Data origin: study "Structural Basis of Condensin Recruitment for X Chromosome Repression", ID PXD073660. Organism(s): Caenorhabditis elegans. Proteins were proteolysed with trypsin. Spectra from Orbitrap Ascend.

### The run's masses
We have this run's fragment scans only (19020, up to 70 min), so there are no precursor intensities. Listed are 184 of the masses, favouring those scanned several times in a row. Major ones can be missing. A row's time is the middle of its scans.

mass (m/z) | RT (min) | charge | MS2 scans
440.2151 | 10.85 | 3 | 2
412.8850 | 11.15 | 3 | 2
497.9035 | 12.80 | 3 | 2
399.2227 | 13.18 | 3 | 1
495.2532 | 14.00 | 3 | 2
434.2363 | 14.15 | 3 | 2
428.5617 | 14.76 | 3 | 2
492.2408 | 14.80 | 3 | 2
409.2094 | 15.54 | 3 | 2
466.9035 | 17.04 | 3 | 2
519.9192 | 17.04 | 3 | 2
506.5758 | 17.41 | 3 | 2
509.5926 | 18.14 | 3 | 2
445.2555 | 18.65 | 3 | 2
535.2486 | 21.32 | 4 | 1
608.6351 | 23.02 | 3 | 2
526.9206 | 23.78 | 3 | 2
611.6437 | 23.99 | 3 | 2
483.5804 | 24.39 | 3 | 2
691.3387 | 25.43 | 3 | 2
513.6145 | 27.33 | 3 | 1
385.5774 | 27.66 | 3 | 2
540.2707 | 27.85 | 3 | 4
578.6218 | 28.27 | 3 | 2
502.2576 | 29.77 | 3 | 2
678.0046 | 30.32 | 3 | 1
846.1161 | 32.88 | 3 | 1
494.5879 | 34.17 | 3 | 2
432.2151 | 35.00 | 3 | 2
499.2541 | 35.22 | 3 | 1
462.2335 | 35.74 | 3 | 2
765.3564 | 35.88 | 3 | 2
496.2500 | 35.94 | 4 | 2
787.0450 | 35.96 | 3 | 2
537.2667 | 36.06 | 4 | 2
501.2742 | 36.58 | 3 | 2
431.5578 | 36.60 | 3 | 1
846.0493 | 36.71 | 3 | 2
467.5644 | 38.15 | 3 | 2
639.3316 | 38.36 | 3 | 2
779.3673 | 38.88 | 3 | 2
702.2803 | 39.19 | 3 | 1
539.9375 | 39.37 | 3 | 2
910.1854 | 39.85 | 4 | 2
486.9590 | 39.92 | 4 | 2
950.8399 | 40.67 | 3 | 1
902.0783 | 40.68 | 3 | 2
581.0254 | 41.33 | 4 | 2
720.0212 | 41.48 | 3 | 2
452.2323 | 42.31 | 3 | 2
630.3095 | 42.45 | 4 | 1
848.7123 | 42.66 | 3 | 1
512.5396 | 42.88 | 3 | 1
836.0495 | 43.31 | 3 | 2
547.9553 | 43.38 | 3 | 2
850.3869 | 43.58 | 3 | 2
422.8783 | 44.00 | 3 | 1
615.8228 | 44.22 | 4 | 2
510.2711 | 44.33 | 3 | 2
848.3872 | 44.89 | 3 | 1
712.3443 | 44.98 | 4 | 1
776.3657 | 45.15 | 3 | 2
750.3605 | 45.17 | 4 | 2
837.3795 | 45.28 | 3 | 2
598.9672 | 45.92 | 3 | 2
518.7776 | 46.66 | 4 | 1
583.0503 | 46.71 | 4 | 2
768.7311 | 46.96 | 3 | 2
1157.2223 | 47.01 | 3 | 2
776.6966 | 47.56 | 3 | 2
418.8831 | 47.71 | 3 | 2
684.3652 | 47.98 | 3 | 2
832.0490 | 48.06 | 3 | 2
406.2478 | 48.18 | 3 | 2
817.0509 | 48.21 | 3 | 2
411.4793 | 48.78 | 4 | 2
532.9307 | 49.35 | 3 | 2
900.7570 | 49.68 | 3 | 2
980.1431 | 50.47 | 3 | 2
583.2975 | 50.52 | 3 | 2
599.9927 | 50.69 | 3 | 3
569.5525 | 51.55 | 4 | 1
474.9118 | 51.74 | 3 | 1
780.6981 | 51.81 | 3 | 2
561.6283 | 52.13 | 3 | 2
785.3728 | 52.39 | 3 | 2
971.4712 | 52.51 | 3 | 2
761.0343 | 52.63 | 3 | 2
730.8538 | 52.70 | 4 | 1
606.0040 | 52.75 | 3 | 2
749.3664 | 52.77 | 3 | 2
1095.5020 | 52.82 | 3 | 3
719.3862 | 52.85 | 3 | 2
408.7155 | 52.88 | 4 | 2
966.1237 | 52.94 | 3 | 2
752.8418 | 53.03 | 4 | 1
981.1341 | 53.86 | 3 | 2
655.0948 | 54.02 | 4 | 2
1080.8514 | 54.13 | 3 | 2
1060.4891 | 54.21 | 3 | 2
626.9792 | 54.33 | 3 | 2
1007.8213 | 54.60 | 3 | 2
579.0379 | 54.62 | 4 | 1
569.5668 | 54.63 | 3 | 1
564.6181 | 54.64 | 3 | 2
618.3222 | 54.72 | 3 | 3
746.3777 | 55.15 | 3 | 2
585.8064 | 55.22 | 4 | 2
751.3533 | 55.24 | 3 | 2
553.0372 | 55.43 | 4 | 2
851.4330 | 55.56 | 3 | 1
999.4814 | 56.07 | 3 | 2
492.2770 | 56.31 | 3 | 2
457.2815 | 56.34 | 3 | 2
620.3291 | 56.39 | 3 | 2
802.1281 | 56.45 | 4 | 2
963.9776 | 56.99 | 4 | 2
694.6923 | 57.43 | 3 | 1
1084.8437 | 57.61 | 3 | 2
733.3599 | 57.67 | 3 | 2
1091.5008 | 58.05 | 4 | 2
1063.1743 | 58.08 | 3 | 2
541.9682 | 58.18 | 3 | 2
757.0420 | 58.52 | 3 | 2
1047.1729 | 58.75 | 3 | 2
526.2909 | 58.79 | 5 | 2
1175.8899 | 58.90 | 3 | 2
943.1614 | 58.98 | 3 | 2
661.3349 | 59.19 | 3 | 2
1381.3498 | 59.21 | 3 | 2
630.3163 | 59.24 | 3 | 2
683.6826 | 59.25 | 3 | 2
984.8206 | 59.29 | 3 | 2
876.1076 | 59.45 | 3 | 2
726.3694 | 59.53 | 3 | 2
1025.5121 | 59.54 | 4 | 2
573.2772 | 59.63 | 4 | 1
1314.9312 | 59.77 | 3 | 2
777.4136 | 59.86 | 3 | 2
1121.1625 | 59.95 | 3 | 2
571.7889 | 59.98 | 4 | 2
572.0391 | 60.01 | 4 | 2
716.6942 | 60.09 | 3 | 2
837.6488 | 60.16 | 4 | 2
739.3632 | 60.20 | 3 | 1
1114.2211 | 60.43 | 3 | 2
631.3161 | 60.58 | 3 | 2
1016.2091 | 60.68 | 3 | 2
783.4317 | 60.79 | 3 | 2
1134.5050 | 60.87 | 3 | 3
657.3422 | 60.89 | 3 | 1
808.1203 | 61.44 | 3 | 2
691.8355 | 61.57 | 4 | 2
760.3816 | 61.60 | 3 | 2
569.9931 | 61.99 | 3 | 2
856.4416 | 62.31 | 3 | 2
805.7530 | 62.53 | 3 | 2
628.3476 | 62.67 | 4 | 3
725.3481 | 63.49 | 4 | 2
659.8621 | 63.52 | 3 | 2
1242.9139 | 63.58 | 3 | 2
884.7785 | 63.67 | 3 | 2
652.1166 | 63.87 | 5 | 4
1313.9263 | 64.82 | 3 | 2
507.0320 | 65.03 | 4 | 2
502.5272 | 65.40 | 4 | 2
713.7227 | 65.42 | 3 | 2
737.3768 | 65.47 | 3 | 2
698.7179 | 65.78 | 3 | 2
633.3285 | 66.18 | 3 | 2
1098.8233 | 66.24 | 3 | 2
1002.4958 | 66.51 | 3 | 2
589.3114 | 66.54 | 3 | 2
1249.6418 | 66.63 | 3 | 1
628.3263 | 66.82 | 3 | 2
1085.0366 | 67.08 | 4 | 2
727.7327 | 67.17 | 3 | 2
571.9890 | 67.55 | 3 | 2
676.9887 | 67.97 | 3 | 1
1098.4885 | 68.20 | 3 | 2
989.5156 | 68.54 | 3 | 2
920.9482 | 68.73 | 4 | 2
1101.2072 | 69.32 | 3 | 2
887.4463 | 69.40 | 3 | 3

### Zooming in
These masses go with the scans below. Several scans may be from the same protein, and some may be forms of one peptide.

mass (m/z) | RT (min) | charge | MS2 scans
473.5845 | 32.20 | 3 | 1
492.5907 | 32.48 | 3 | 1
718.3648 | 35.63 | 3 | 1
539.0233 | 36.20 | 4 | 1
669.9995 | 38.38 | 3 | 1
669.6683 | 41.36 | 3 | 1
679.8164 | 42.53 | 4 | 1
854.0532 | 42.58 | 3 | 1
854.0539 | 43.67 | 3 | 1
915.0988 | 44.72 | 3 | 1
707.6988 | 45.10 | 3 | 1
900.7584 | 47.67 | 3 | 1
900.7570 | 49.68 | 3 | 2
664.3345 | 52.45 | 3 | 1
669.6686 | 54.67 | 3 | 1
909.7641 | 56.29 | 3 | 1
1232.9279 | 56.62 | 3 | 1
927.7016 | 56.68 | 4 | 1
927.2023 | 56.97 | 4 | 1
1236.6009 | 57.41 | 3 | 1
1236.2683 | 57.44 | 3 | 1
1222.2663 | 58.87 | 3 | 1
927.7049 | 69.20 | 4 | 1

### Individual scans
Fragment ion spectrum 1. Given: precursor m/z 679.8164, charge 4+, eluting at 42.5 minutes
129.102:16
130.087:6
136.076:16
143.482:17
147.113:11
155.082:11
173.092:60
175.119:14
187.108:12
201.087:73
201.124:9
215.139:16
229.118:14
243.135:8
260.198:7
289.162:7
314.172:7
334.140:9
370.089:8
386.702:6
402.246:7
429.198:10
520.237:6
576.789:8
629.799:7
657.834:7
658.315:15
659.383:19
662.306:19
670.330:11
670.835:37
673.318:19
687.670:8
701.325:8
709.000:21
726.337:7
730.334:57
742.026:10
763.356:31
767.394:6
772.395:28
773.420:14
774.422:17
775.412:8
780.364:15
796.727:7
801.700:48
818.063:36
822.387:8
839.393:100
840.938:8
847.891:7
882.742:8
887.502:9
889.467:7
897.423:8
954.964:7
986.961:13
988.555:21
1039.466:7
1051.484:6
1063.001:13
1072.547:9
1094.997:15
Peak assignments: 175.119 y1 +R; 1039.466 y8; 520.237 y8^2; 822.387 y13^2; 986.961 y16^2 +SEL; 658.315 y16^3; 1051.484 y17^2 +E; 701.325 y17^3; 1094.997 y18^2 +S; 730.334 y18^3; 763.356 y19^3 +V; 801.700 y20^3 +D; 629.799 y21^4 +L; 201.087 b2 +AE; 314.172 b3 +L; 429.198 b4 +D; 839.393 b15^2; 954.964 y16-CH4SO^2; 1063.001 y18-CH4SO^2; 726.337 b7-H2O; 173.092 a2; 187.108 int(VS); 201.124 int(LD-CO); 215.139 int(TI); 229.118 int(LD); 243.135 int(EL)
Top candidate: AELDVSESELKDM[+15.9949]TIMM[+31.9898]EQGQKR
Estimated confidence: 25%
Next best: AELDVSESELKDM[+15.9949]TIM[+31.9898]MEQGQKR 15%
From: Chromosome condensation protein dpy-27 (dpy-27, P48996), if the peptide is right

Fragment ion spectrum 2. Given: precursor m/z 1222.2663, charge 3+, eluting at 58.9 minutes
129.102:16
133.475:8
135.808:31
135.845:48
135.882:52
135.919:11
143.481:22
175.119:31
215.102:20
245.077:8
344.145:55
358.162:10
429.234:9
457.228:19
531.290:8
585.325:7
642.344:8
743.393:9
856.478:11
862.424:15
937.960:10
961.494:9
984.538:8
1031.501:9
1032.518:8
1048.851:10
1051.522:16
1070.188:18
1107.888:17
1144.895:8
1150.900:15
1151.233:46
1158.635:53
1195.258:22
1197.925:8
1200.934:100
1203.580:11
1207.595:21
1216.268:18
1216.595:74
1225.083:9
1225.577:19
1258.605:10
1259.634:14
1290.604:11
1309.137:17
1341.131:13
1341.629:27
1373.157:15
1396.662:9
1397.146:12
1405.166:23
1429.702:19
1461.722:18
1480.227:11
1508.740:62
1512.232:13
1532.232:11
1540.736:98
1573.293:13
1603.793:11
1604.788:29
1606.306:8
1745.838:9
Peak assignments: 175.119 y1 +R; 531.290 y4 +LQD; 862.424 y7 +TTE; 961.494 y8 +V; 1603.793 y14; 937.960 y16^2 +RD; 1051.522 y18^2 +NI; 1225.083 y21^2 +M[+15.9949]AE; 1290.604 y22^2 +M; 1341.131 y23^2 +T; 1405.166 y24^2 +Q; 1512.232 y26^2 +TL; 1540.736 y27^2 +G; 1604.788 y28^2 +K; 1107.888 y29^3 +L; 1150.900 y30^3 +E; 215.102 b2 +VD; 344.145 b3 +E; 457.228 b4 +L; 585.325 b5 +K; 642.344 b6 +G; 743.393 b7 +T; 856.478 b8 +L; 984.538 b9 +Q; 1031.501 b18^2; 1203.580 b21^2 +NTE; 1745.838 b31^2; 1258.605 y22-CH4SO^2; 1309.137 y23-CH4SO^2; 1373.157 y24-CH4SO^2; 1396.662 y24-NH3^2; 1480.227 y26-CH4SO^2; 1508.740 y27-CH4SO^2; 1532.232 y27-NH3^2; 429.234 a4; 1200.934 prec-CH4SO^3; 1216.268 prec-H2O^3; 1216.595 prec-NH3^3; 245.077 int(DE); 358.162 int(DEL); 1151.233 y30^3 isotope; 1225.577 y21^2 isotope; 1341.629 y23^2 isotope
Top candidate: VDELKGTLQTMM[+15.9949]AENIRDNTELNAVTTELQDR
Estimated confidence: 90%
Next best: VDELKGTLQTM[+15.9949]MAENIRDNTELNAVTTELQDR 10%
From: Chromosome condensation protein dpy-27 (dpy-27, P48996)

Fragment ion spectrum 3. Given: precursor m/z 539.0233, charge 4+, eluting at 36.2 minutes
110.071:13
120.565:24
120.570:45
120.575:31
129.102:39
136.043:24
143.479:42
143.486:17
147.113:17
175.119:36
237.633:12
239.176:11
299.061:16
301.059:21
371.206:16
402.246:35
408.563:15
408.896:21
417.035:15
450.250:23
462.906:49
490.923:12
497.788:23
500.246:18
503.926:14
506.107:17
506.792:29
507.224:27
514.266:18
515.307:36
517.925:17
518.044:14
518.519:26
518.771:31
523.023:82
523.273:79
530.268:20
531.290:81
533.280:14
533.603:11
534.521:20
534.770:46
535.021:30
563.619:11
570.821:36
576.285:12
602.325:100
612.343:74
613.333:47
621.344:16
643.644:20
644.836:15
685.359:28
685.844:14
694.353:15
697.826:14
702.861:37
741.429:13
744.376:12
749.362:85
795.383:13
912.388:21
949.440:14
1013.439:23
Peak assignments: 175.119 y1 +R; 402.246 y3 +NI; 531.290 y4 +E; 602.325 y5 +A; 749.362 y6 +M[+15.9949]; 912.388 y7 +M[+31.9898]; 1013.439 y8 +T; 507.224 y8^2; 371.206 b3 +RVD; 500.246 b4 +E; 613.333 b5 +L; 741.429 b6 +K; 450.250 b8^2 +GT; 506.792 b9^2 +L; 570.821 b10^2 +Q; 621.344 b11^2 +T; 702.861 b12^2 +M[+31.9898]; 517.925 b13^3 +M[+15.9949]; 514.266 y4-NH3; 685.359 y6-CH4SO; 949.440 y8-CH4SO; 697.826 y12-H2O^2; 497.788 b9-H2O^2; 612.343 b11-H2O^2; 694.353 b12-NH3^2; 523.023 prec-CH4SO^4; 534.521 prec-H2O^4; 534.770 prec-NH3^4; 523.273 prec-CH4SO^4 isotope; 535.021 prec-NH3^4 isotope
Top candidate: RVDELKGTLQTM[+31.9898]M[+15.9949]AENIR
Estimated confidence: 90%
From: Chromosome condensation protein dpy-27 (dpy-27, P48996)

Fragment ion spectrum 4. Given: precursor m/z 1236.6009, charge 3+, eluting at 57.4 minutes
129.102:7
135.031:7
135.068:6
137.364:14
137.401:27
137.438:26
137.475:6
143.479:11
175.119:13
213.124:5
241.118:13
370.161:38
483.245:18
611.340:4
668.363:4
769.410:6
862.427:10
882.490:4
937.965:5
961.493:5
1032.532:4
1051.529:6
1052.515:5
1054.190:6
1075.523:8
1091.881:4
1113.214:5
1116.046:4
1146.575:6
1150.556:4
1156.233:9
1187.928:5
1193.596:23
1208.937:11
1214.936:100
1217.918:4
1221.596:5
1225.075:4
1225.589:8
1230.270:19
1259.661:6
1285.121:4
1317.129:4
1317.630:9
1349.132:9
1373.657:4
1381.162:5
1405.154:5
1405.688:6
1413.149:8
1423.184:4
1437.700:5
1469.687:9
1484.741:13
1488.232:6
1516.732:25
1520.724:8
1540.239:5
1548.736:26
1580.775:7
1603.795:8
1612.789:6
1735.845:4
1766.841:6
Peak assignments: 175.119 y1 +R; 862.427 y7; 961.493 y8 +V; 1032.532 y9 +A; 1146.575 y10 +N; 1259.661 y11 +L; 1603.795 y14 +NTE; 937.965 y16^2 +RD; 1051.529 y18^2 +NI; 1116.046 y19^2 +E; 1405.154 y24^2; 1225.075 b21^2
Top candidate: [+43.0058]-VDELKGTLQTM[+15.9949]MAENIRDNTELNAVTTELQDR
Estimated confidence: 15%
Next best: VDELK[+43.0058]GTLQTMM[+15.9949]AENIRDNTELNAVTTELQDR 15%; [+43.0058]-VDELKGTLQTMM[+15.9949]AENIRDNTELNAVTTELQDR 5%
From: Chromosome condensation protein dpy-27 (dpy-27, P48996), if the peptide is right

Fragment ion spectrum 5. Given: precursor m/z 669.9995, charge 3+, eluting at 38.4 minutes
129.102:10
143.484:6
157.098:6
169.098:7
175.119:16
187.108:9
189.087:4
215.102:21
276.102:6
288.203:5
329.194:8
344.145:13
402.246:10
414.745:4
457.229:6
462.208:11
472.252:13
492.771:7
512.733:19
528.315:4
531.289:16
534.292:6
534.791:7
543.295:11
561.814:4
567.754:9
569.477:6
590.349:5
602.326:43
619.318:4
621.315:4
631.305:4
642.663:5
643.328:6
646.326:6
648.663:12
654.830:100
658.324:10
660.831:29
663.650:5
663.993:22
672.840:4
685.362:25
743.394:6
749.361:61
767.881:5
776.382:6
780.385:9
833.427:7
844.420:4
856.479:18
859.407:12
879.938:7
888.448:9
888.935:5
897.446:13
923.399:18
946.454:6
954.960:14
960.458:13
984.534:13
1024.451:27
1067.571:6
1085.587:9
Peak assignments: none made
Top candidate: no reliable match

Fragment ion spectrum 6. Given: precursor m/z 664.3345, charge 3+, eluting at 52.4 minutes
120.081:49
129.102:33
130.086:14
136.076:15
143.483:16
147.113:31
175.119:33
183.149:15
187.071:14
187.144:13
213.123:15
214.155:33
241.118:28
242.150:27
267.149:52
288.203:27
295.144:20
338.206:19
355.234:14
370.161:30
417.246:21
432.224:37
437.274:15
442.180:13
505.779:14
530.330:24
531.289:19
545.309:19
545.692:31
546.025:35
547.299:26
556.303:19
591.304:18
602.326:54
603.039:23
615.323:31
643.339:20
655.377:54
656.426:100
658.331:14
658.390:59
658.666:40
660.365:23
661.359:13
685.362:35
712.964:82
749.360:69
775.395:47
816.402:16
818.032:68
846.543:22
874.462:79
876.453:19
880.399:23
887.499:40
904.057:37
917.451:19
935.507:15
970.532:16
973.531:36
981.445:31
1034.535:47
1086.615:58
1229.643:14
Relative to scan 3, the neutral mass is about 162.08 Da lighter. Shared peaks include scan 3's y1, y4, y5 and y6.
Peak assignments: 175.119 y1 +R; 288.203 y2 +I; 531.289 y4 +EN; 602.326 y5 +A; 749.360 y6 +M[+15.9949]; 880.399 y7 +M; 981.445 y8 +T; 241.118 b2 +[+26.0157]-VD; 370.161 b3 +E; 505.779 b9^2; 556.303 b10^2 +T; 685.362 y6-CH4SO; 816.402 y7-CH4SO; 917.451 y8-CH4SO; 547.299 b10-H2O^2; 213.123 a2; 658.331 prec-H2O^3; 658.666 prec-NH3^3
Top candidate: [+26.0157]-VDELKGTLQTMM[+15.9949]AENIR
Estimated confidence: 80%
From: Chromosome condensation protein dpy-27 (dpy-27, P48996), if the peptide is right

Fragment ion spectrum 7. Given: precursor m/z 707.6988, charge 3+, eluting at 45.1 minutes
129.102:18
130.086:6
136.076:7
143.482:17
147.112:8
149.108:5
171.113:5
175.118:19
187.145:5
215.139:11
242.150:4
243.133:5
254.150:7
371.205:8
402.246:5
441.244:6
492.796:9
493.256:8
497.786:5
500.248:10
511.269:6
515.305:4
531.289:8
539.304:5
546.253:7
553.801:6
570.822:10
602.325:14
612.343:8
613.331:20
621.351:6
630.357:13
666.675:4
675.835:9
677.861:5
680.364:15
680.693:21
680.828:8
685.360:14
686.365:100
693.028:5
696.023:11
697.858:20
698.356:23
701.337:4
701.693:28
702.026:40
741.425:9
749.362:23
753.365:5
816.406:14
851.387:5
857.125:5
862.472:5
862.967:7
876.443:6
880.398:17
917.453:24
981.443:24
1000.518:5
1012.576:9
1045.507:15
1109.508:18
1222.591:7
Against scan 3, the neutral mass is about 31.99 Da lighter. Shared peaks include that scan's b6, b10^2, b11^2, y1, y3, y4, y5 and y6. Moved by the same mass: that scan's y7 to 880.398, y8 to 981.443.
Peak assignments: 175.118 y1 +R; 402.246 y3 +NI; 531.289 y4 +E; 602.325 y5 +A; 749.362 y6 +M[+15.9949]; 880.398 y7 +M; 981.443 y8 +T; 1109.508 y9 +Q; 1222.591 y10 +L; 371.205 b3 +RVD; 500.248 b4 +E; 613.331 b5 +L; 741.425 b6 +K; 1012.576 b9 +GTL; 570.822 b10^2 +Q; 621.351 b11^2 +T; 917.453 b16^2; 685.360 y6-CH4SO; 816.406 y7-CH4SO; 1045.507 y9-CH4SO; 546.253 y9-H2O^2; 441.244 b8-H2O^2; 497.786 b9-H2O^2; 612.343 b11-H2O^2; 677.861 b12-H2O^2; 686.365 prec-CH4SO^3; 701.693 prec-H2O^3; 702.026 prec-NH3^3; 187.145 int(TL-CO); 215.139 int(TL); 242.150 int(LQ); 243.133 int(EL)
Top candidate: RVDELKGTLQTMM[+15.9949]AENIR
Estimated confidence: 98%
From: Chromosome condensation protein dpy-27 (dpy-27, P48996)

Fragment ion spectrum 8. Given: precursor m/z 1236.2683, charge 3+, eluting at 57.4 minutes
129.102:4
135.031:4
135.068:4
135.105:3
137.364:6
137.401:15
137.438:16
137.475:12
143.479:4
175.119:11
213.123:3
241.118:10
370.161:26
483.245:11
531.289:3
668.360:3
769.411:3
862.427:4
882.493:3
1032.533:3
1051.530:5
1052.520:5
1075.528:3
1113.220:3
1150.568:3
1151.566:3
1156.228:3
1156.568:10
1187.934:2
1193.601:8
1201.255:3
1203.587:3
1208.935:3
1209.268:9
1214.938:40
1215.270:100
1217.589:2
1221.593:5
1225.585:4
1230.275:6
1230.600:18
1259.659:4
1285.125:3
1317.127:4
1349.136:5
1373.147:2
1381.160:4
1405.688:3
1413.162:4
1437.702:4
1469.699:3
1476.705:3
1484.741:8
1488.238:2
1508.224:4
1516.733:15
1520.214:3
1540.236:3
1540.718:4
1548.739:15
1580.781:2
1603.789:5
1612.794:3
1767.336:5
Peak assignments: 175.119 y1 +R; 531.289 y4 +LQD; 862.427 y7 +TTE; 1032.533 y9 +AV; 1259.659 y11 +LN; 1603.789 y14 +NTE; 1051.530 y18^2; 1151.566 y20^2 +AE; 1476.705 b13; 1214.938 prec-CH4SO^3; 1230.275 prec-H2O^3; 1230.600 prec-NH3^3; 1215.270 prec-CH4SO^3 isotope
Top candidate: [+42.0106]-VDELKGTLQTM[+15.9949]MAENIRDNTELNAVTTELQDR
Estimated confidence: 20%
Next best: [+42.0106]-VDELKGTLQTMM[+15.9949]AENIRDNTELNAVTTELQDR 15%
From: Chromosome condensation protein dpy-27 (dpy-27, P48996), if the peptide is right

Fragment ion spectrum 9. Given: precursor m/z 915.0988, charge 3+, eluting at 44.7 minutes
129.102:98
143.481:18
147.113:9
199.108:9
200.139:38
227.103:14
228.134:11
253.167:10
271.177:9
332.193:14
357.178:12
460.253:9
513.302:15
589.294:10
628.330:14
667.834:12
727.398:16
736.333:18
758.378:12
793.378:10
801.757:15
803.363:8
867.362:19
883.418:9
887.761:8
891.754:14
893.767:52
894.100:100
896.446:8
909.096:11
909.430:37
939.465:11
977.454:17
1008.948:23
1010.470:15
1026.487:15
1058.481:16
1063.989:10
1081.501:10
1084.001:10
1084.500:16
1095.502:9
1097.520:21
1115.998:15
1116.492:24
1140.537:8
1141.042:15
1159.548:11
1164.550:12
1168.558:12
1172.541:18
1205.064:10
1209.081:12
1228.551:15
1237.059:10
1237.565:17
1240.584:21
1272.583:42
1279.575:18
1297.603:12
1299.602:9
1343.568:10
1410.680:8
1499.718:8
Peak assignments: 147.113 y1 +K; 332.193 y3 +GQ; 460.253 y4 +Q; 589.294 y5 +E; 736.333 y6 +M[+15.9949]; 867.362 y7 +M; 1081.501 y9 +TI; 1228.551 y10 +M[+15.9949]; 1343.568 y11 +D; 1008.948 y17^2; 1058.481 y18^2 +V; 1115.998 y19^2 +D; 1172.541 y20^2 +L; 1237.059 y21^2 +E; 1272.583 y22^2 +A; 200.139 b2 +AK; 271.177 b3 +A; 513.302 b5 +EL; 628.330 b6 +D; 727.398 b7 +V; 1159.548 b11; 758.378 b14^2 +LKD; 129.102 y1-H2O; 1026.487 y18-CH4SO^2; 1084.001 y19-CH4SO^2; 1140.537 y20-CH4SO^2; 1205.064 y21-CH4SO^2; 1240.584 y22-CH4SO^2; 253.167 b3-H2O; 893.767 prec-CH4SO^3; 909.096 prec-H2O^3; 909.430 prec-NH3^3; 894.100 prec-CH4SO^3 isotope; 1084.500 y19-CH4SO^2 isotope; 1116.492 y19^2 isotope; 1141.042 y20-CH4SO^2 isotope; 1237.565 y21^2 isotope
Top candidate: AKAELDVSESELKDM[+15.9949]TIMM[+15.9949]EQGQK
Estimated confidence: 65%
Next best: AKAELDVSESELKDM[+15.9949]TIM[+15.9949]MEQGQK 30%
From: Chromosome condensation protein dpy-27 (dpy-27, P48996)

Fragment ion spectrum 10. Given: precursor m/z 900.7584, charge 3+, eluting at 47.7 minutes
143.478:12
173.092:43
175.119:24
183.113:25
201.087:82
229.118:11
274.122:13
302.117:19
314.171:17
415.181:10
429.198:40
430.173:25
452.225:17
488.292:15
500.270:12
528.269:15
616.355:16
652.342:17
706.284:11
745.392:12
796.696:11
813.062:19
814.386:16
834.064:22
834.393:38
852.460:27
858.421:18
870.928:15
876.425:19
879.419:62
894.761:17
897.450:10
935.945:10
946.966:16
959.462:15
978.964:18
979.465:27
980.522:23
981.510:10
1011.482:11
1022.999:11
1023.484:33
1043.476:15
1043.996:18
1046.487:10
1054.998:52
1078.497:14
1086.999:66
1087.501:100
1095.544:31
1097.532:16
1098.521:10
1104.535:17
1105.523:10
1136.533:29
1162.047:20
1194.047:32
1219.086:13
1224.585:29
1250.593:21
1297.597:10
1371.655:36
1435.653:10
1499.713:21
Peak assignments: 175.119 y1 +R; 488.292 y4 +GQK; 616.355 y5 +Q; 745.392 y6 +E; 876.425 y7 +M; 1023.484 y8 +M[+15.9949]; 1136.533 y9 +I; 814.386 y13^2; 870.928 y14^2 +L; 978.964 y16^2 +SE; 1043.476 y17^2 +E; 1086.999 y18^2 +S; 1194.047 y20^2 +DV; 1250.593 y21^2 +L; 834.064 y21^3; 201.087 b2 +AE; 314.171 b3 +L; 429.198 b4 +D; 528.269 b5 +V; 858.421 y7-H2O; 946.966 y16-CH4SO^2; 1011.482 y17-CH4SO^2; 1054.998 y18-CH4SO^2; 1078.497 y18-NH3^2; 1162.047 y20-CH4SO^2; 173.092 a2; 500.270 a5; 879.419 prec-CH4SO^3; 894.761 prec-H2O^3; 834.393 y21^3 isotope; 979.465 y16^2 isotope; 1087.501 y18^2 isotope
Top candidate: AELDVSESELKDM[+15.9949]TIM[+15.9949]MEQGQKR
Estimated confidence: 90%
Next best: AELDVSESELKDM[+15.9949]TIMM[+15.9949]EQGQKR 5%
From: Chromosome condensation protein dpy-27 (dpy-27, P48996)

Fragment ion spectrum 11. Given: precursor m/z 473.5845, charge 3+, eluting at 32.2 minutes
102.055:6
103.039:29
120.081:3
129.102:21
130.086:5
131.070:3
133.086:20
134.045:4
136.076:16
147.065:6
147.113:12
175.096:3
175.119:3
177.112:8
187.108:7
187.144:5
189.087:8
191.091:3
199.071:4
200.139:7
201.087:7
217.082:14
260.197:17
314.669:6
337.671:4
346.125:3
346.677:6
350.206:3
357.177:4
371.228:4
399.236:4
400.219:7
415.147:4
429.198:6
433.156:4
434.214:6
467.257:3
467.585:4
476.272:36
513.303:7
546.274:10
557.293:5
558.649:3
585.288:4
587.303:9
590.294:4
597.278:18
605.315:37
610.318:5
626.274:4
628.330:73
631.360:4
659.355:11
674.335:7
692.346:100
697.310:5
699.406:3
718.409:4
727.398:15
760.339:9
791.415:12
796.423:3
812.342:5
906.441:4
Peak assignments: 147.113 y1 +K; 260.197 y2 +L; 476.272 y4 +SE; 605.315 y5 +E; 692.346 y6 +S; 346.677 y6^2; 791.415 y7 +V; 906.441 y8 +D; 200.139 b2 +AK; 400.219 b4 +AE; 513.303 b5 +L; 628.330 b6 +D; 314.669 b6^2; 727.398 b7 +V; 129.102 y1-H2O; 130.086 y1-NH3; 371.228 y3-H2O; 587.303 y5-H2O; 674.335 y6-H2O; 337.671 y6-H2O^2; 796.423 b8-H2O; 699.406 a7; 467.585 prec-H2O^3; 187.108 int(VS); 189.087 int(SE-CO); 199.071 int(SE-H2O); 201.087 int(AE); 217.082 int(SE); 346.125 int(ESE); 429.198 int(AELD); 433.156 int(SESE); 102.055 imm E
Top candidate: AKAELDVSESELK
Estimated confidence: 99%
From: Chromosome condensation protein dpy-27 (dpy-27, P48996)

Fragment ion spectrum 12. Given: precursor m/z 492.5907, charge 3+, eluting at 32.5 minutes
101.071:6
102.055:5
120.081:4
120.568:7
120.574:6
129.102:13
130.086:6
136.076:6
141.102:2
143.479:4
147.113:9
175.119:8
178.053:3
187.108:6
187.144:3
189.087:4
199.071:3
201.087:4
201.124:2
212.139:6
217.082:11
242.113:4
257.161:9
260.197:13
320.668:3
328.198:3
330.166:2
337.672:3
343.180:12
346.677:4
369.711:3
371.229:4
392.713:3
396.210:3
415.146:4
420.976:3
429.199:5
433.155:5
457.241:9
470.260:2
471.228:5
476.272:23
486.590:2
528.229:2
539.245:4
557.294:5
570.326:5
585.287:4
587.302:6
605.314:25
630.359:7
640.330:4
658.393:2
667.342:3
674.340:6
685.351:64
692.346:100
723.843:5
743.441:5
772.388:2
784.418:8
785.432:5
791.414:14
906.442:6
Peak assignments: 147.113 y1 +K; 260.197 y2 +L; 476.272 y4 +SE; 605.314 y5 +E; 692.346 y6 +S; 346.677 y6^2; 791.414 y7 +V; 396.210 y7^2; 906.442 y8 +D; 257.161 b2 +AK[+57.0215]; 328.198 b3 +A; 457.241 b4 +E; 570.326 b5 +L; 685.351 b6 +D; 343.180 b6^2; 784.418 b7 +V; 392.713 b7^2; 129.102 y1-H2O; 130.086 y1-NH3; 371.229 y3-H2O; 587.302 y5-H2O; 674.340 y6-H2O; 337.672 y6-H2O^2; 120.081 b2-H2O^2; 667.342 b6-H2O; 486.590 prec-H2O^3; 187.108 int(VS); 189.087 int(SE-CO); 199.071 int(SE-H2O); 201.087 int(AE); 217.082 int(SE); 330.166 int(SEL); 429.199 int(AELD); 433.155 int(SESE); 102.055 imm E
Top candidate: AK[+57.0215]AELDVSESELK
Estimated confidence: 45%
Next best: [+57.0215]-AKAELDVSESELK 25%
From: Chromosome condensation protein dpy-27 (dpy-27, P48996), if the peptide is right

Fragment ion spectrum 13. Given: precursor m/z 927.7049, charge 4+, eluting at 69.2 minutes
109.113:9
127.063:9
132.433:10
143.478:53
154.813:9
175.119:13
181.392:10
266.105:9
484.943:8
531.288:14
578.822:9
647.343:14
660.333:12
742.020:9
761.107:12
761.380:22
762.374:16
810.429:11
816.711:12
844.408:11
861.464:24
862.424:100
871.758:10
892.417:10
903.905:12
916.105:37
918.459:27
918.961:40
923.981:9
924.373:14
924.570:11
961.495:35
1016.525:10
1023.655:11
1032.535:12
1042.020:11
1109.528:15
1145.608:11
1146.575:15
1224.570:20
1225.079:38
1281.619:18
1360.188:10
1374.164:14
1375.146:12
Peak assignments: none made
Top candidate: unidentified

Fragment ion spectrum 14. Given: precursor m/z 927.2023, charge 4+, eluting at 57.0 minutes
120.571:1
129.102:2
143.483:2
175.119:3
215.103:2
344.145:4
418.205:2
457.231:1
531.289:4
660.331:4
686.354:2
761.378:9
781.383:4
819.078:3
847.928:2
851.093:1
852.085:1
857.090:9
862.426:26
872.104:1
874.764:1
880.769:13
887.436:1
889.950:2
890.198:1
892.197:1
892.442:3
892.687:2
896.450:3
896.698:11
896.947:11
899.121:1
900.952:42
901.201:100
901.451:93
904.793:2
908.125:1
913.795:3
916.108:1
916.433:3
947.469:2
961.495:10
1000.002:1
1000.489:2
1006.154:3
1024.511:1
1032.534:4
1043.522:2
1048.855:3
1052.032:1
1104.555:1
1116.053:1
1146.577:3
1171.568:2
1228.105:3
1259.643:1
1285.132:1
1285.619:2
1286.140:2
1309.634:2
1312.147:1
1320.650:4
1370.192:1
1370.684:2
Peak assignments: 175.119 y1 +R; 418.205 y3 +QD; 531.289 y4 +L; 660.331 y5 +E; 761.378 y6 +T; 862.426 y7 +T; 961.495 y8 +V; 1032.534 y9 +A; 1146.577 y10 +N; 1116.053 y19^2; 215.103 b2 +VD; 344.145 b3 +E; 457.231 b4 +L; 1370.684 y12-H2O
Top candidate: VDELK[+57.0215]GTLQTMMAENIRDNTELNAVTTELQDR
Estimated confidence: 25%
From: Chromosome condensation protein dpy-27 (dpy-27, P48996), if the peptide is right

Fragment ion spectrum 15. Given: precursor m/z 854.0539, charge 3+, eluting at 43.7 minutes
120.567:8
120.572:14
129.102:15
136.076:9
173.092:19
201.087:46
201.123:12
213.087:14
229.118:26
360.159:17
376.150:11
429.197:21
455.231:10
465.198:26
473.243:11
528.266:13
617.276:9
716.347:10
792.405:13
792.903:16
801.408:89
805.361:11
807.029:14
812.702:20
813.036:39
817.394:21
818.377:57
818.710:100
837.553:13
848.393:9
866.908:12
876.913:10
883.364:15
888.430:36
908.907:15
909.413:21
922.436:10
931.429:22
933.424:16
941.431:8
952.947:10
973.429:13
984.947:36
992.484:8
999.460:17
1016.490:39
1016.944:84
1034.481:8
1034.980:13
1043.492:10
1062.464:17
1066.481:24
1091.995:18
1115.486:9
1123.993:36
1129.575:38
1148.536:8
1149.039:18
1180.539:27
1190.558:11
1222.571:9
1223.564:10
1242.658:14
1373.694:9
Peak assignments: 883.364 y7; 908.907 y15^2; 973.429 y16^2 +E; 1016.944 y17^2 +S; 1066.481 y18^2 +V; 1123.993 y19^2 +D; 1180.539 y20^2 +L; 201.087 b2 +AE; 429.197 b4 +LD; 528.266 b5 +V; 129.102 y1-H2O; 876.913 y15-CH4SO^2; 941.431 y16-CH4SO^2; 984.947 y17-CH4SO^2; 1034.481 y18-CH4SO^2; 1091.995 y19-CH4SO^2; 1115.486 y19-NH3^2; 1148.536 y20-CH4SO^2; 173.092 a2; 909.413 y15^2 isotope; 1034.980 y18-CH4SO^2 isotope; 1149.039 y20-CH4SO^2 isotope
Top candidate: AELDVSESELKDM[+15.9949]TIM[+31.9898]MEQGQK
Estimated confidence: 40%
From: Chromosome condensation protein dpy-27 (dpy-27, P48996), if the peptide is right

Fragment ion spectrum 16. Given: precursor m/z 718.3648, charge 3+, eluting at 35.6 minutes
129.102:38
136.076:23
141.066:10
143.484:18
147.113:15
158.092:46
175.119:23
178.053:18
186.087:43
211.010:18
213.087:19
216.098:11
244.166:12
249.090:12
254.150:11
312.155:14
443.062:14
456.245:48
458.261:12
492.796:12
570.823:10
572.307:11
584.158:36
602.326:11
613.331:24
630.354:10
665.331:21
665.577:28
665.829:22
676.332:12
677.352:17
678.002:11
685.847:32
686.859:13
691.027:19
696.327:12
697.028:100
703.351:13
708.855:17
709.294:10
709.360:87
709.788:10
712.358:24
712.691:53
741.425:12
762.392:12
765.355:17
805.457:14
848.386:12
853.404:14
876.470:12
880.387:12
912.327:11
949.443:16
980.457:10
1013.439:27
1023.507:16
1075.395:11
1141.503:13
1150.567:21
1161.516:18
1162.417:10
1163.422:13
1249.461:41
Peak assignments: 175.119 y1 +R; 602.326 y5; 765.355 y6 +M[+31.9898]; 1013.439 y8 +TM[+15.9949]; 1141.503 y9 +Q; 613.331 b5; 741.425 b6 +K; 570.823 b10^2; 158.092 y1-NH3; 949.443 y8-CH4SO; 697.028 prec-CH4SO^3; 712.358 prec-H2O^3; 712.691 prec-NH3^3
Top candidate: RVDELKGTLQTM[+15.9949]M[+31.9898]AENIR
Estimated confidence: 40%
From: Chromosome condensation protein dpy-27 (dpy-27, P48996), if the peptide is right

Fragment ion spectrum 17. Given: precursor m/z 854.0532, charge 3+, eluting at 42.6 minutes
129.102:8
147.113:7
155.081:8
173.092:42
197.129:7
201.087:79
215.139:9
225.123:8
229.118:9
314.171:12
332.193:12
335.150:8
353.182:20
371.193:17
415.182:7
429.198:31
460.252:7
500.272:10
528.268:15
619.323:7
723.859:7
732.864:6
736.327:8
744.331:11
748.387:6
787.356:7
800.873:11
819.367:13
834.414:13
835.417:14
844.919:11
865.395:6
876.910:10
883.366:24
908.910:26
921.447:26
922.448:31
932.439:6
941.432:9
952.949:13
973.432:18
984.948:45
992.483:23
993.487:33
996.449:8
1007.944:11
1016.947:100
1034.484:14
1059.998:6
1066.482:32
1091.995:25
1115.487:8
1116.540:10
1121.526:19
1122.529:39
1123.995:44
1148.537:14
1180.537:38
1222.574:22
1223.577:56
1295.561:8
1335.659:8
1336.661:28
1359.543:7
Against scan 10, this peptide measures about 140.12 Da lighter. Recurring here: scan 10's b2, b3, b4 and b5. Moved by the same mass, divided by the ion's charge: that scan's y8 to 883.366 (y7 here), y14^2 to 800.873 (y13^2 here), y16^2 to 908.910 (y15^2 here), y17^2 to 973.432 (y16^2 here), y18^2 to 1016.947 (y17^2 here).
Peak assignments: 147.113 y1 +K; 332.193 y3 +GQ; 460.252 y4 +Q; 883.366 y7 +MM[+31.9898]E; 996.449 y8 +I; 800.873 y13^2; 865.395 y14^2 +E; 908.910 y15^2 +S; 973.432 y16^2 +E; 1016.947 y17^2 +S; 1066.482 y18^2 +V; 1123.995 y19^2 +D; 1180.537 y20^2 +L; 787.356 y20^3; 201.087 b2 +AE; 314.171 b3 +L; 429.198 b4 +D; 528.268 b5 +V; 129.102 y1-H2O; 1295.561 y11-CH4SO; 876.910 y15-CH4SO^2; 941.432 y16-CH4SO^2; 984.948 y17-CH4SO^2; 1007.944 y17-H2O^2; 1034.484 y18-CH4SO^2; 1091.995 y19-CH4SO^2; 1115.487 y19-NH3^2; 1148.537 y20-CH4SO^2; 173.092 a2; 500.272 a5; 197.129 int(TI-H2O); 215.139 int(TI); 229.118 int(LD)
Top candidate: AELDVSESELKDM[+15.9949]TIMM[+31.9898]EQGQK
Estimated confidence: 50%
Next best: AELDVSESELKDM[+15.9949]TIM[+31.9898]MEQGQK 35%
From: Chromosome condensation protein dpy-27 (dpy-27, P48996)

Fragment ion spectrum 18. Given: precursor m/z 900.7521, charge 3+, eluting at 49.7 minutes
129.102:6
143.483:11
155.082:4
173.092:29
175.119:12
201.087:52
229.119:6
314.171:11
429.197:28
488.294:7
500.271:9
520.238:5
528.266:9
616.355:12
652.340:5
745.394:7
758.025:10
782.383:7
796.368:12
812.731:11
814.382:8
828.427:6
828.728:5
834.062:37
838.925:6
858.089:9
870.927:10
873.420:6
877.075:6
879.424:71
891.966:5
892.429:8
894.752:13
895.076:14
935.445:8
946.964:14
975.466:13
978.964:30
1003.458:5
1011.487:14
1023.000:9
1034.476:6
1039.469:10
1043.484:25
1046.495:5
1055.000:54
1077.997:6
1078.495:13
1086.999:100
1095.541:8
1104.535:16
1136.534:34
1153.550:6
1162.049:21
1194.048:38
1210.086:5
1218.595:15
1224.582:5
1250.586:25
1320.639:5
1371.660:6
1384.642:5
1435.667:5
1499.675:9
The same precursor as scan 10, but 2 min later. A modification may sit on another residue here, which would move the fragments between the two sites. Shared peaks include scan 10's y13^2, y14^2, y16^2, y17^2, y18^2, y20^2, y21^2 and y21^3.
Peak assignments: 175.119 y1 +R; 488.294 y4 +GQK; 616.355 y5 +Q; 745.394 y6 +E; 892.429 y7 +M[+15.9949]; 1039.469 y8 +M[+15.9949]; 520.238 y8^2; 1384.642 y11 +MTI; 1499.675 y12 +D; 814.382 y13^2 +K; 870.927 y14^2 +L; 935.445 y15^2 +E; 978.964 y16^2 +S; 1043.484 y17^2 +E; 1086.999 y18^2 +S; 1136.534 y19^2 +V; 1194.048 y20^2 +D; 796.368 y20^3; 1250.586 y21^2 +L; 834.062 y21^3; 877.075 y22^3 +E; 201.087 b2 +AE; 314.171 b3 +L; 429.197 b4 +D; 528.266 b5 +V; 828.427 y7-CH4SO; 975.466 y8-CH4SO; 1320.639 y11-CH4SO; 1435.667 y12-CH4SO; 782.383 y13-CH4SO^2; 838.925 y14-CH4SO^2; 946.964 y16-CH4SO^2; 1011.487 y17-CH4SO^2; 1034.476 y17-H2O^2; 1055.000 y18-CH4SO^2; 1077.997 y18-H2O^2; 1078.495 y18-NH3^2; 1104.535 y19-CH4SO^2; 1162.049 y20-CH4SO^2; 1218.595 y21-CH4SO^2; 173.092 a2; 500.271 a5; 879.424 prec-CH4SO^3; 894.752 prec-H2O^3; 895.076 prec-NH3^3; 229.119 int(LD)
Top candidate: AELDVSESELKDMTIM[+15.9949]M[+15.9949]EQGQKR
Estimated confidence: 98%
From: Chromosome condensation protein dpy-27 (dpy-27, P48996)

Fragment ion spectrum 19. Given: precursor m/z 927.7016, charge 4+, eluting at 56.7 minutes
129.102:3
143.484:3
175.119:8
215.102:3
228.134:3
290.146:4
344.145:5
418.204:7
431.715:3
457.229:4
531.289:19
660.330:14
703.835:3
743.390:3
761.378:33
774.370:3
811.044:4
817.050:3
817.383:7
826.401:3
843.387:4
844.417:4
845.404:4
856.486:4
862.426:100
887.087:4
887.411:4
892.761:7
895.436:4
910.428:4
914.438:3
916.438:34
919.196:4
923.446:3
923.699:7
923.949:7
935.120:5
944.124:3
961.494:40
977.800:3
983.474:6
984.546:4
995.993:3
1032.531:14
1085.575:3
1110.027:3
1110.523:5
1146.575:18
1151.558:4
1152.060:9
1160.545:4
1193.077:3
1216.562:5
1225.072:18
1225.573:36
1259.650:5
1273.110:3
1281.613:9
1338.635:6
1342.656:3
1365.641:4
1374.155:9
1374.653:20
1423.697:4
Peak assignments: none made
Top candidate: none found

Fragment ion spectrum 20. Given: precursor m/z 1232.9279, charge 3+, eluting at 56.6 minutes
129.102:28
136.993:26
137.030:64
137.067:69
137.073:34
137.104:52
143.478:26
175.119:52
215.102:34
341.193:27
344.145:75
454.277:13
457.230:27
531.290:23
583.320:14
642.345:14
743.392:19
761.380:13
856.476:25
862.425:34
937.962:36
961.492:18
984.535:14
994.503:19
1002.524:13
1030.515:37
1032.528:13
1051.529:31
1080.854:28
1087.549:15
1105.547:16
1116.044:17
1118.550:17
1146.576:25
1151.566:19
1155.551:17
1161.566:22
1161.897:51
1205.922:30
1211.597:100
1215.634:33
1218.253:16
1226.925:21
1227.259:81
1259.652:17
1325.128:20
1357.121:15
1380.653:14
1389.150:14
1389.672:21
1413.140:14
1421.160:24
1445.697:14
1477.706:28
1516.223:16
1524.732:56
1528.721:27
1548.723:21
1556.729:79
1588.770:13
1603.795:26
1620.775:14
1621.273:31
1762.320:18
Compared with scan 2, the neutral mass is about 31.98 Da heavier. Recurring here: scan 2's b9, y1, y4, y7, y8, y14, y16^2 and y18^2. Moved by the same mass, divided by the ion's charge: that scan's y23^2 to 1357.121, y24^2 to 1421.160, y27^2 to 1556.729, y28^2 to 1620.775, y29^3 to 1118.550.
Peak assignments: 175.119 y1 +R; 531.290 y4 +LQD; 761.380 y6 +TE; 862.425 y7 +T; 961.492 y8 +V; 1032.528 y9 +A; 1146.576 y10 +N; 1259.652 y11 +L; 1603.795 y14 +NTE; 937.962 y16^2 +RD; 994.503 y17^2 +I; 1051.529 y18^2 +N; 1116.044 y19^2 +E; 1151.566 y20^2 +A; 1357.121 y23^2 +TM[+31.9898]M[+15.9949]; 1421.160 y24^2 +Q; 1477.706 y25^2 +L; 1556.729 y27^2 +GT; 1620.775 y28^2 +K; 1118.550 y29^3 +L; 1161.566 y30^3 +E; 215.102 b2 +VD; 344.145 b3 +E; 457.230 b4 +L; 642.345 b6 +KG; 743.392 b7 +T; 856.476 b8 +L; 984.535 b9 +Q; 1325.128 y23-CH4SO^2; 1389.150 y24-CH4SO^2; 1445.697 y25-CH4SO^2; 1524.732 y27-CH4SO^2; 1588.770 y28-CH4SO^2; 1211.597 prec-CH4SO^3; 1226.925 prec-H2O^3; 1227.259 prec-NH3^3; 1161.897 y30^3 isotope; 1621.273 y28^2 isotope
Top candidate: VDELKGTLQTM[+31.9898]M[+15.9949]AENIRDNTELNAVTTELQDR
Estimated confidence: 90%
From: Chromosome condensation protein dpy-27 (dpy-27, P48996)

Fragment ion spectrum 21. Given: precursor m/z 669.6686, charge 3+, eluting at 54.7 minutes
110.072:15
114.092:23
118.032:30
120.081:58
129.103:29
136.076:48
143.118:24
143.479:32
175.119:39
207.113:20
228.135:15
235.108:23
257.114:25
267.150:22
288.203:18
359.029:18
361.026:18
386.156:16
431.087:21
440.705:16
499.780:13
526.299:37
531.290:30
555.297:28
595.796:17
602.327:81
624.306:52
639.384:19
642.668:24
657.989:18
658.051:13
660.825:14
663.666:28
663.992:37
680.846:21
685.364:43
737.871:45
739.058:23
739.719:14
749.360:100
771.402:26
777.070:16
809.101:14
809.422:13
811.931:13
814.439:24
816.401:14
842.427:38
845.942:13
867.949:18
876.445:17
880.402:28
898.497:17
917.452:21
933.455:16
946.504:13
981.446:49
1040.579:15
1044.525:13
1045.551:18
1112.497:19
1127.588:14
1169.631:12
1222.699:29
Against scan 7, the neutral mass is about 114.09 Da lighter. Shared peaks include that scan's y1, y4, y5, y6, y7 and y8. Moved by the same mass: scan 7's b3 to 257.114 (b2 here), b4 to 386.156 (b3 here), b9 to 898.497 (b8 here).
Peak assignments: 175.119 y1 +R; 288.203 y2 +I; 531.290 y4 +EN; 602.327 y5 +A; 749.360 y6 +M[+15.9949]; 880.402 y7 +M; 440.705 y7^2; 981.446 y8 +T; 933.455 y16^2; 257.114 b2 +[+42.0106]-VD; 386.156 b3 +E; 898.497 b8; 1127.588 b10 +QT; 685.364 y6-CH4SO; 816.401 y7-CH4SO; 917.452 y8-CH4SO; 555.297 b10-H2O^2; 114.092 a1; 663.666 prec-H2O^3; 663.992 prec-NH3^3
Top candidate: [+42.0106]-VDELKGTLQTMM[+15.9949]AENIR
Estimated confidence: 85%
From: Chromosome condensation protein dpy-27 (dpy-27, P48996)

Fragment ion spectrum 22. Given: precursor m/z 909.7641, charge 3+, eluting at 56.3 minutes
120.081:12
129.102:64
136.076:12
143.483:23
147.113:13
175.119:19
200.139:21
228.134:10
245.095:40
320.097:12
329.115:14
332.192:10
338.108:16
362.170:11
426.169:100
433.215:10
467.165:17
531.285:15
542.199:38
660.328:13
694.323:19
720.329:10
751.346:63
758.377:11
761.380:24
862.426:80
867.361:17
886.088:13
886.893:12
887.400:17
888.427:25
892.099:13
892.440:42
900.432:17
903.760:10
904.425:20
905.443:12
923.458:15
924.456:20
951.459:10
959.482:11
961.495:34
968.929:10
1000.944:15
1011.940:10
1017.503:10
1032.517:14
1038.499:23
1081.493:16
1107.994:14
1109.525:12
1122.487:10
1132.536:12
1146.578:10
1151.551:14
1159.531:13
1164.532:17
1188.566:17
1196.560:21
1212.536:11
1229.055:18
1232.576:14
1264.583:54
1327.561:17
Against scan 11, the neutral mass is about 1308.54 Da heavier. The peaks in common include that scan's b2 and y1. Moved by the same mass, divided by the ion's charge: scan 11's y6^2 to 1000.944 (y17^2 here).
Peak assignments: 147.113 y1 +K; 332.192 y3 +GQ; 720.329 y6 +MEQ; 867.361 y7 +M[+15.9949]; 1081.493 y9 +TI; 1212.536 y10 +M; 1327.561 y11 +D; 1000.944 y17^2; 1107.994 y19^2 +DV; 1164.532 y20^2 +L; 1229.055 y21^2 +E; 1264.583 y22^2 +A; 886.088 y23^3 +K; 200.139 b2 +AK; 1159.531 b11; 758.377 b14^2 +LKD; 129.102 y1-H2O; 1017.503 y9-CH4SO; 1132.536 y20-CH4SO^2; 1232.576 y22-CH4SO^2; 888.427 prec-CH4SO^3; 903.760 prec-H2O^3; 362.170 int(TIM[+15.9949])
Top candidate: AKAELDVSESELKDMTIM[+15.9949]MEQGQK
Estimated confidence: 95%
Next best: AKAELDVSESELKDMTIMM[+15.9949]EQGQK 5%
From: Chromosome condensation protein dpy-27 (dpy-27, P48996)

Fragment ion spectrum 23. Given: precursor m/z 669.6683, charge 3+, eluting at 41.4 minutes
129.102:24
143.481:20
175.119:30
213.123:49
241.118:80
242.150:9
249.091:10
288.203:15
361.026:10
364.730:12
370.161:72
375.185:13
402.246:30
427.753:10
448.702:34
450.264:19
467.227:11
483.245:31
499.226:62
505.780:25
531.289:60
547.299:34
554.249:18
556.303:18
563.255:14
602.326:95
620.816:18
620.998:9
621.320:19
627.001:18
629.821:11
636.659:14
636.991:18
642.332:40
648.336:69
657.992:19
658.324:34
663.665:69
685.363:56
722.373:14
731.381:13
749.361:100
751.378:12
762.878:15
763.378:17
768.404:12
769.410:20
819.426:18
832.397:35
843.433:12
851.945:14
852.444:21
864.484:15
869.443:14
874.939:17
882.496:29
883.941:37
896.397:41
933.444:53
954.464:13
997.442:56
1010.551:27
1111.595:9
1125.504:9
Peak assignments: 175.119 y1 +R; 288.203 y2 +I; 402.246 y3 +N; 531.289 y4 +E; 602.326 y5 +A; 749.361 y6 +M[+15.9949]; 375.185 y6^2; 629.821 b11^2; 685.363 y6-CH4SO; 620.816 b11-H2O^2; 648.336 prec-CH4SO^3; 663.665 prec-H2O^3; 621.320 b11-H2O^2 isotope
Top candidate: [+42.0106]-VDELKGTLQTMM[+15.9949]AENIR
Estimated confidence: 30%
Next best: VDELK[+42.0106]GTLQTMM[+15.9949]AENIR 10%
From: Chromosome condensation protein dpy-27 (dpy-27, P48996), if the peptide is right

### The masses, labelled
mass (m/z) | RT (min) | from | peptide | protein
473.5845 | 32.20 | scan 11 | AKAELDVSESELK | dpy-27
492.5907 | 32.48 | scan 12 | AK[+57.0215]AELDVSESELK (only a guess) | dpy-27, if the peptide is right
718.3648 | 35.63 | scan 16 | RVDELKGTLQTM[+15.9949]M[+31.9898]AENIR (only a guess) | dpy-27, if the peptide is right
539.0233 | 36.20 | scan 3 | RVDELKGTLQTM[+31.9898]M[+15.9949]AENIR | dpy-27
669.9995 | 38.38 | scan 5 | unassigned | -
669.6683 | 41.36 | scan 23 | [+42.0106]-VDELKGTLQTMM[+15.9949]AENIR (only a guess) | dpy-27, if the peptide is right
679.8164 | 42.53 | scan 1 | AELDVSESELKDM[+15.9949]TIMM[+31.9898]EQGQKR (only a guess) | dpy-27, if the peptide is right
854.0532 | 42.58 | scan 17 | AELDVSESELKDM[+15.9949]TIMM[+31.9898]EQGQK (site uncertain) | dpy-27
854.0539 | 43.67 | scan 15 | AELDVSESELKDM[+15.9949]TIM[+31.9898]MEQGQK (only a guess) | dpy-27, if the peptide is right
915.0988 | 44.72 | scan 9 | AKAELDVSESELKDM[+15.9949]TIMM[+15.9949]EQGQK (site uncertain) | dpy-27
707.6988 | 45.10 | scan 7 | RVDELKGTLQTMM[+15.9949]AENIR | dpy-27
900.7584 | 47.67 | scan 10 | AELDVSESELKDM[+15.9949]TIM[+15.9949]MEQGQKR (site uncertain) | dpy-27
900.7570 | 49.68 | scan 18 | AELDVSESELKDMTIM[+15.9949]M[+15.9949]EQGQKR | dpy-27
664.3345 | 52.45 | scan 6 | [+26.0157]-VDELKGTLQTMM[+15.9949]AENIR (uncertain) | dpy-27, if the peptide is right
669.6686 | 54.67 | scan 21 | [+42.0106]-VDELKGTLQTMM[+15.9949]AENIR | dpy-27
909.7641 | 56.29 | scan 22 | AKAELDVSESELKDMTIM[+15.9949]MEQGQK (site uncertain) | dpy-27
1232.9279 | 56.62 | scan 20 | VDELKGTLQTM[+31.9898]M[+15.9949]AENIRDNTELNAVTTELQDR | dpy-27
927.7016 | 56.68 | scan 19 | unassigned | -
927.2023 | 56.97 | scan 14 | VDELK[+57.0215]GTLQTMMAENIRDNTELNAVTTELQDR (only a guess) | dpy-27, if the peptide is right
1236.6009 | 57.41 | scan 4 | [+43.0058]-VDELKGTLQTM[+15.9949]MAENIRDNTELNAVTTELQDR (only a guess) | dpy-27, if the peptide is right
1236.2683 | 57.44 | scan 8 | [+42.0106]-VDELKGTLQTM[+15.9949]MAENIRDNTELNAVTTELQDR (only a guess) | dpy-27, if the peptide is right
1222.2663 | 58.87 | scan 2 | VDELKGTLQTMM[+15.9949]AENIRDNTELNAVTTELQDR (site uncertain) | dpy-27
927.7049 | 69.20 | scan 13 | unassigned | -

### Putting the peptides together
- Scans 2, 3, 7, 9, 10, 11, 17, 18, 20, 21 and 22: 7 peptides of Chromosome condensation protein dpy-27 (dpy-27, P48996). These scans cover residues 504-560 of its 1469 residues. Scans 1, 4, 6, 8, 12, 14, 15, 16 and 23 may belong here too.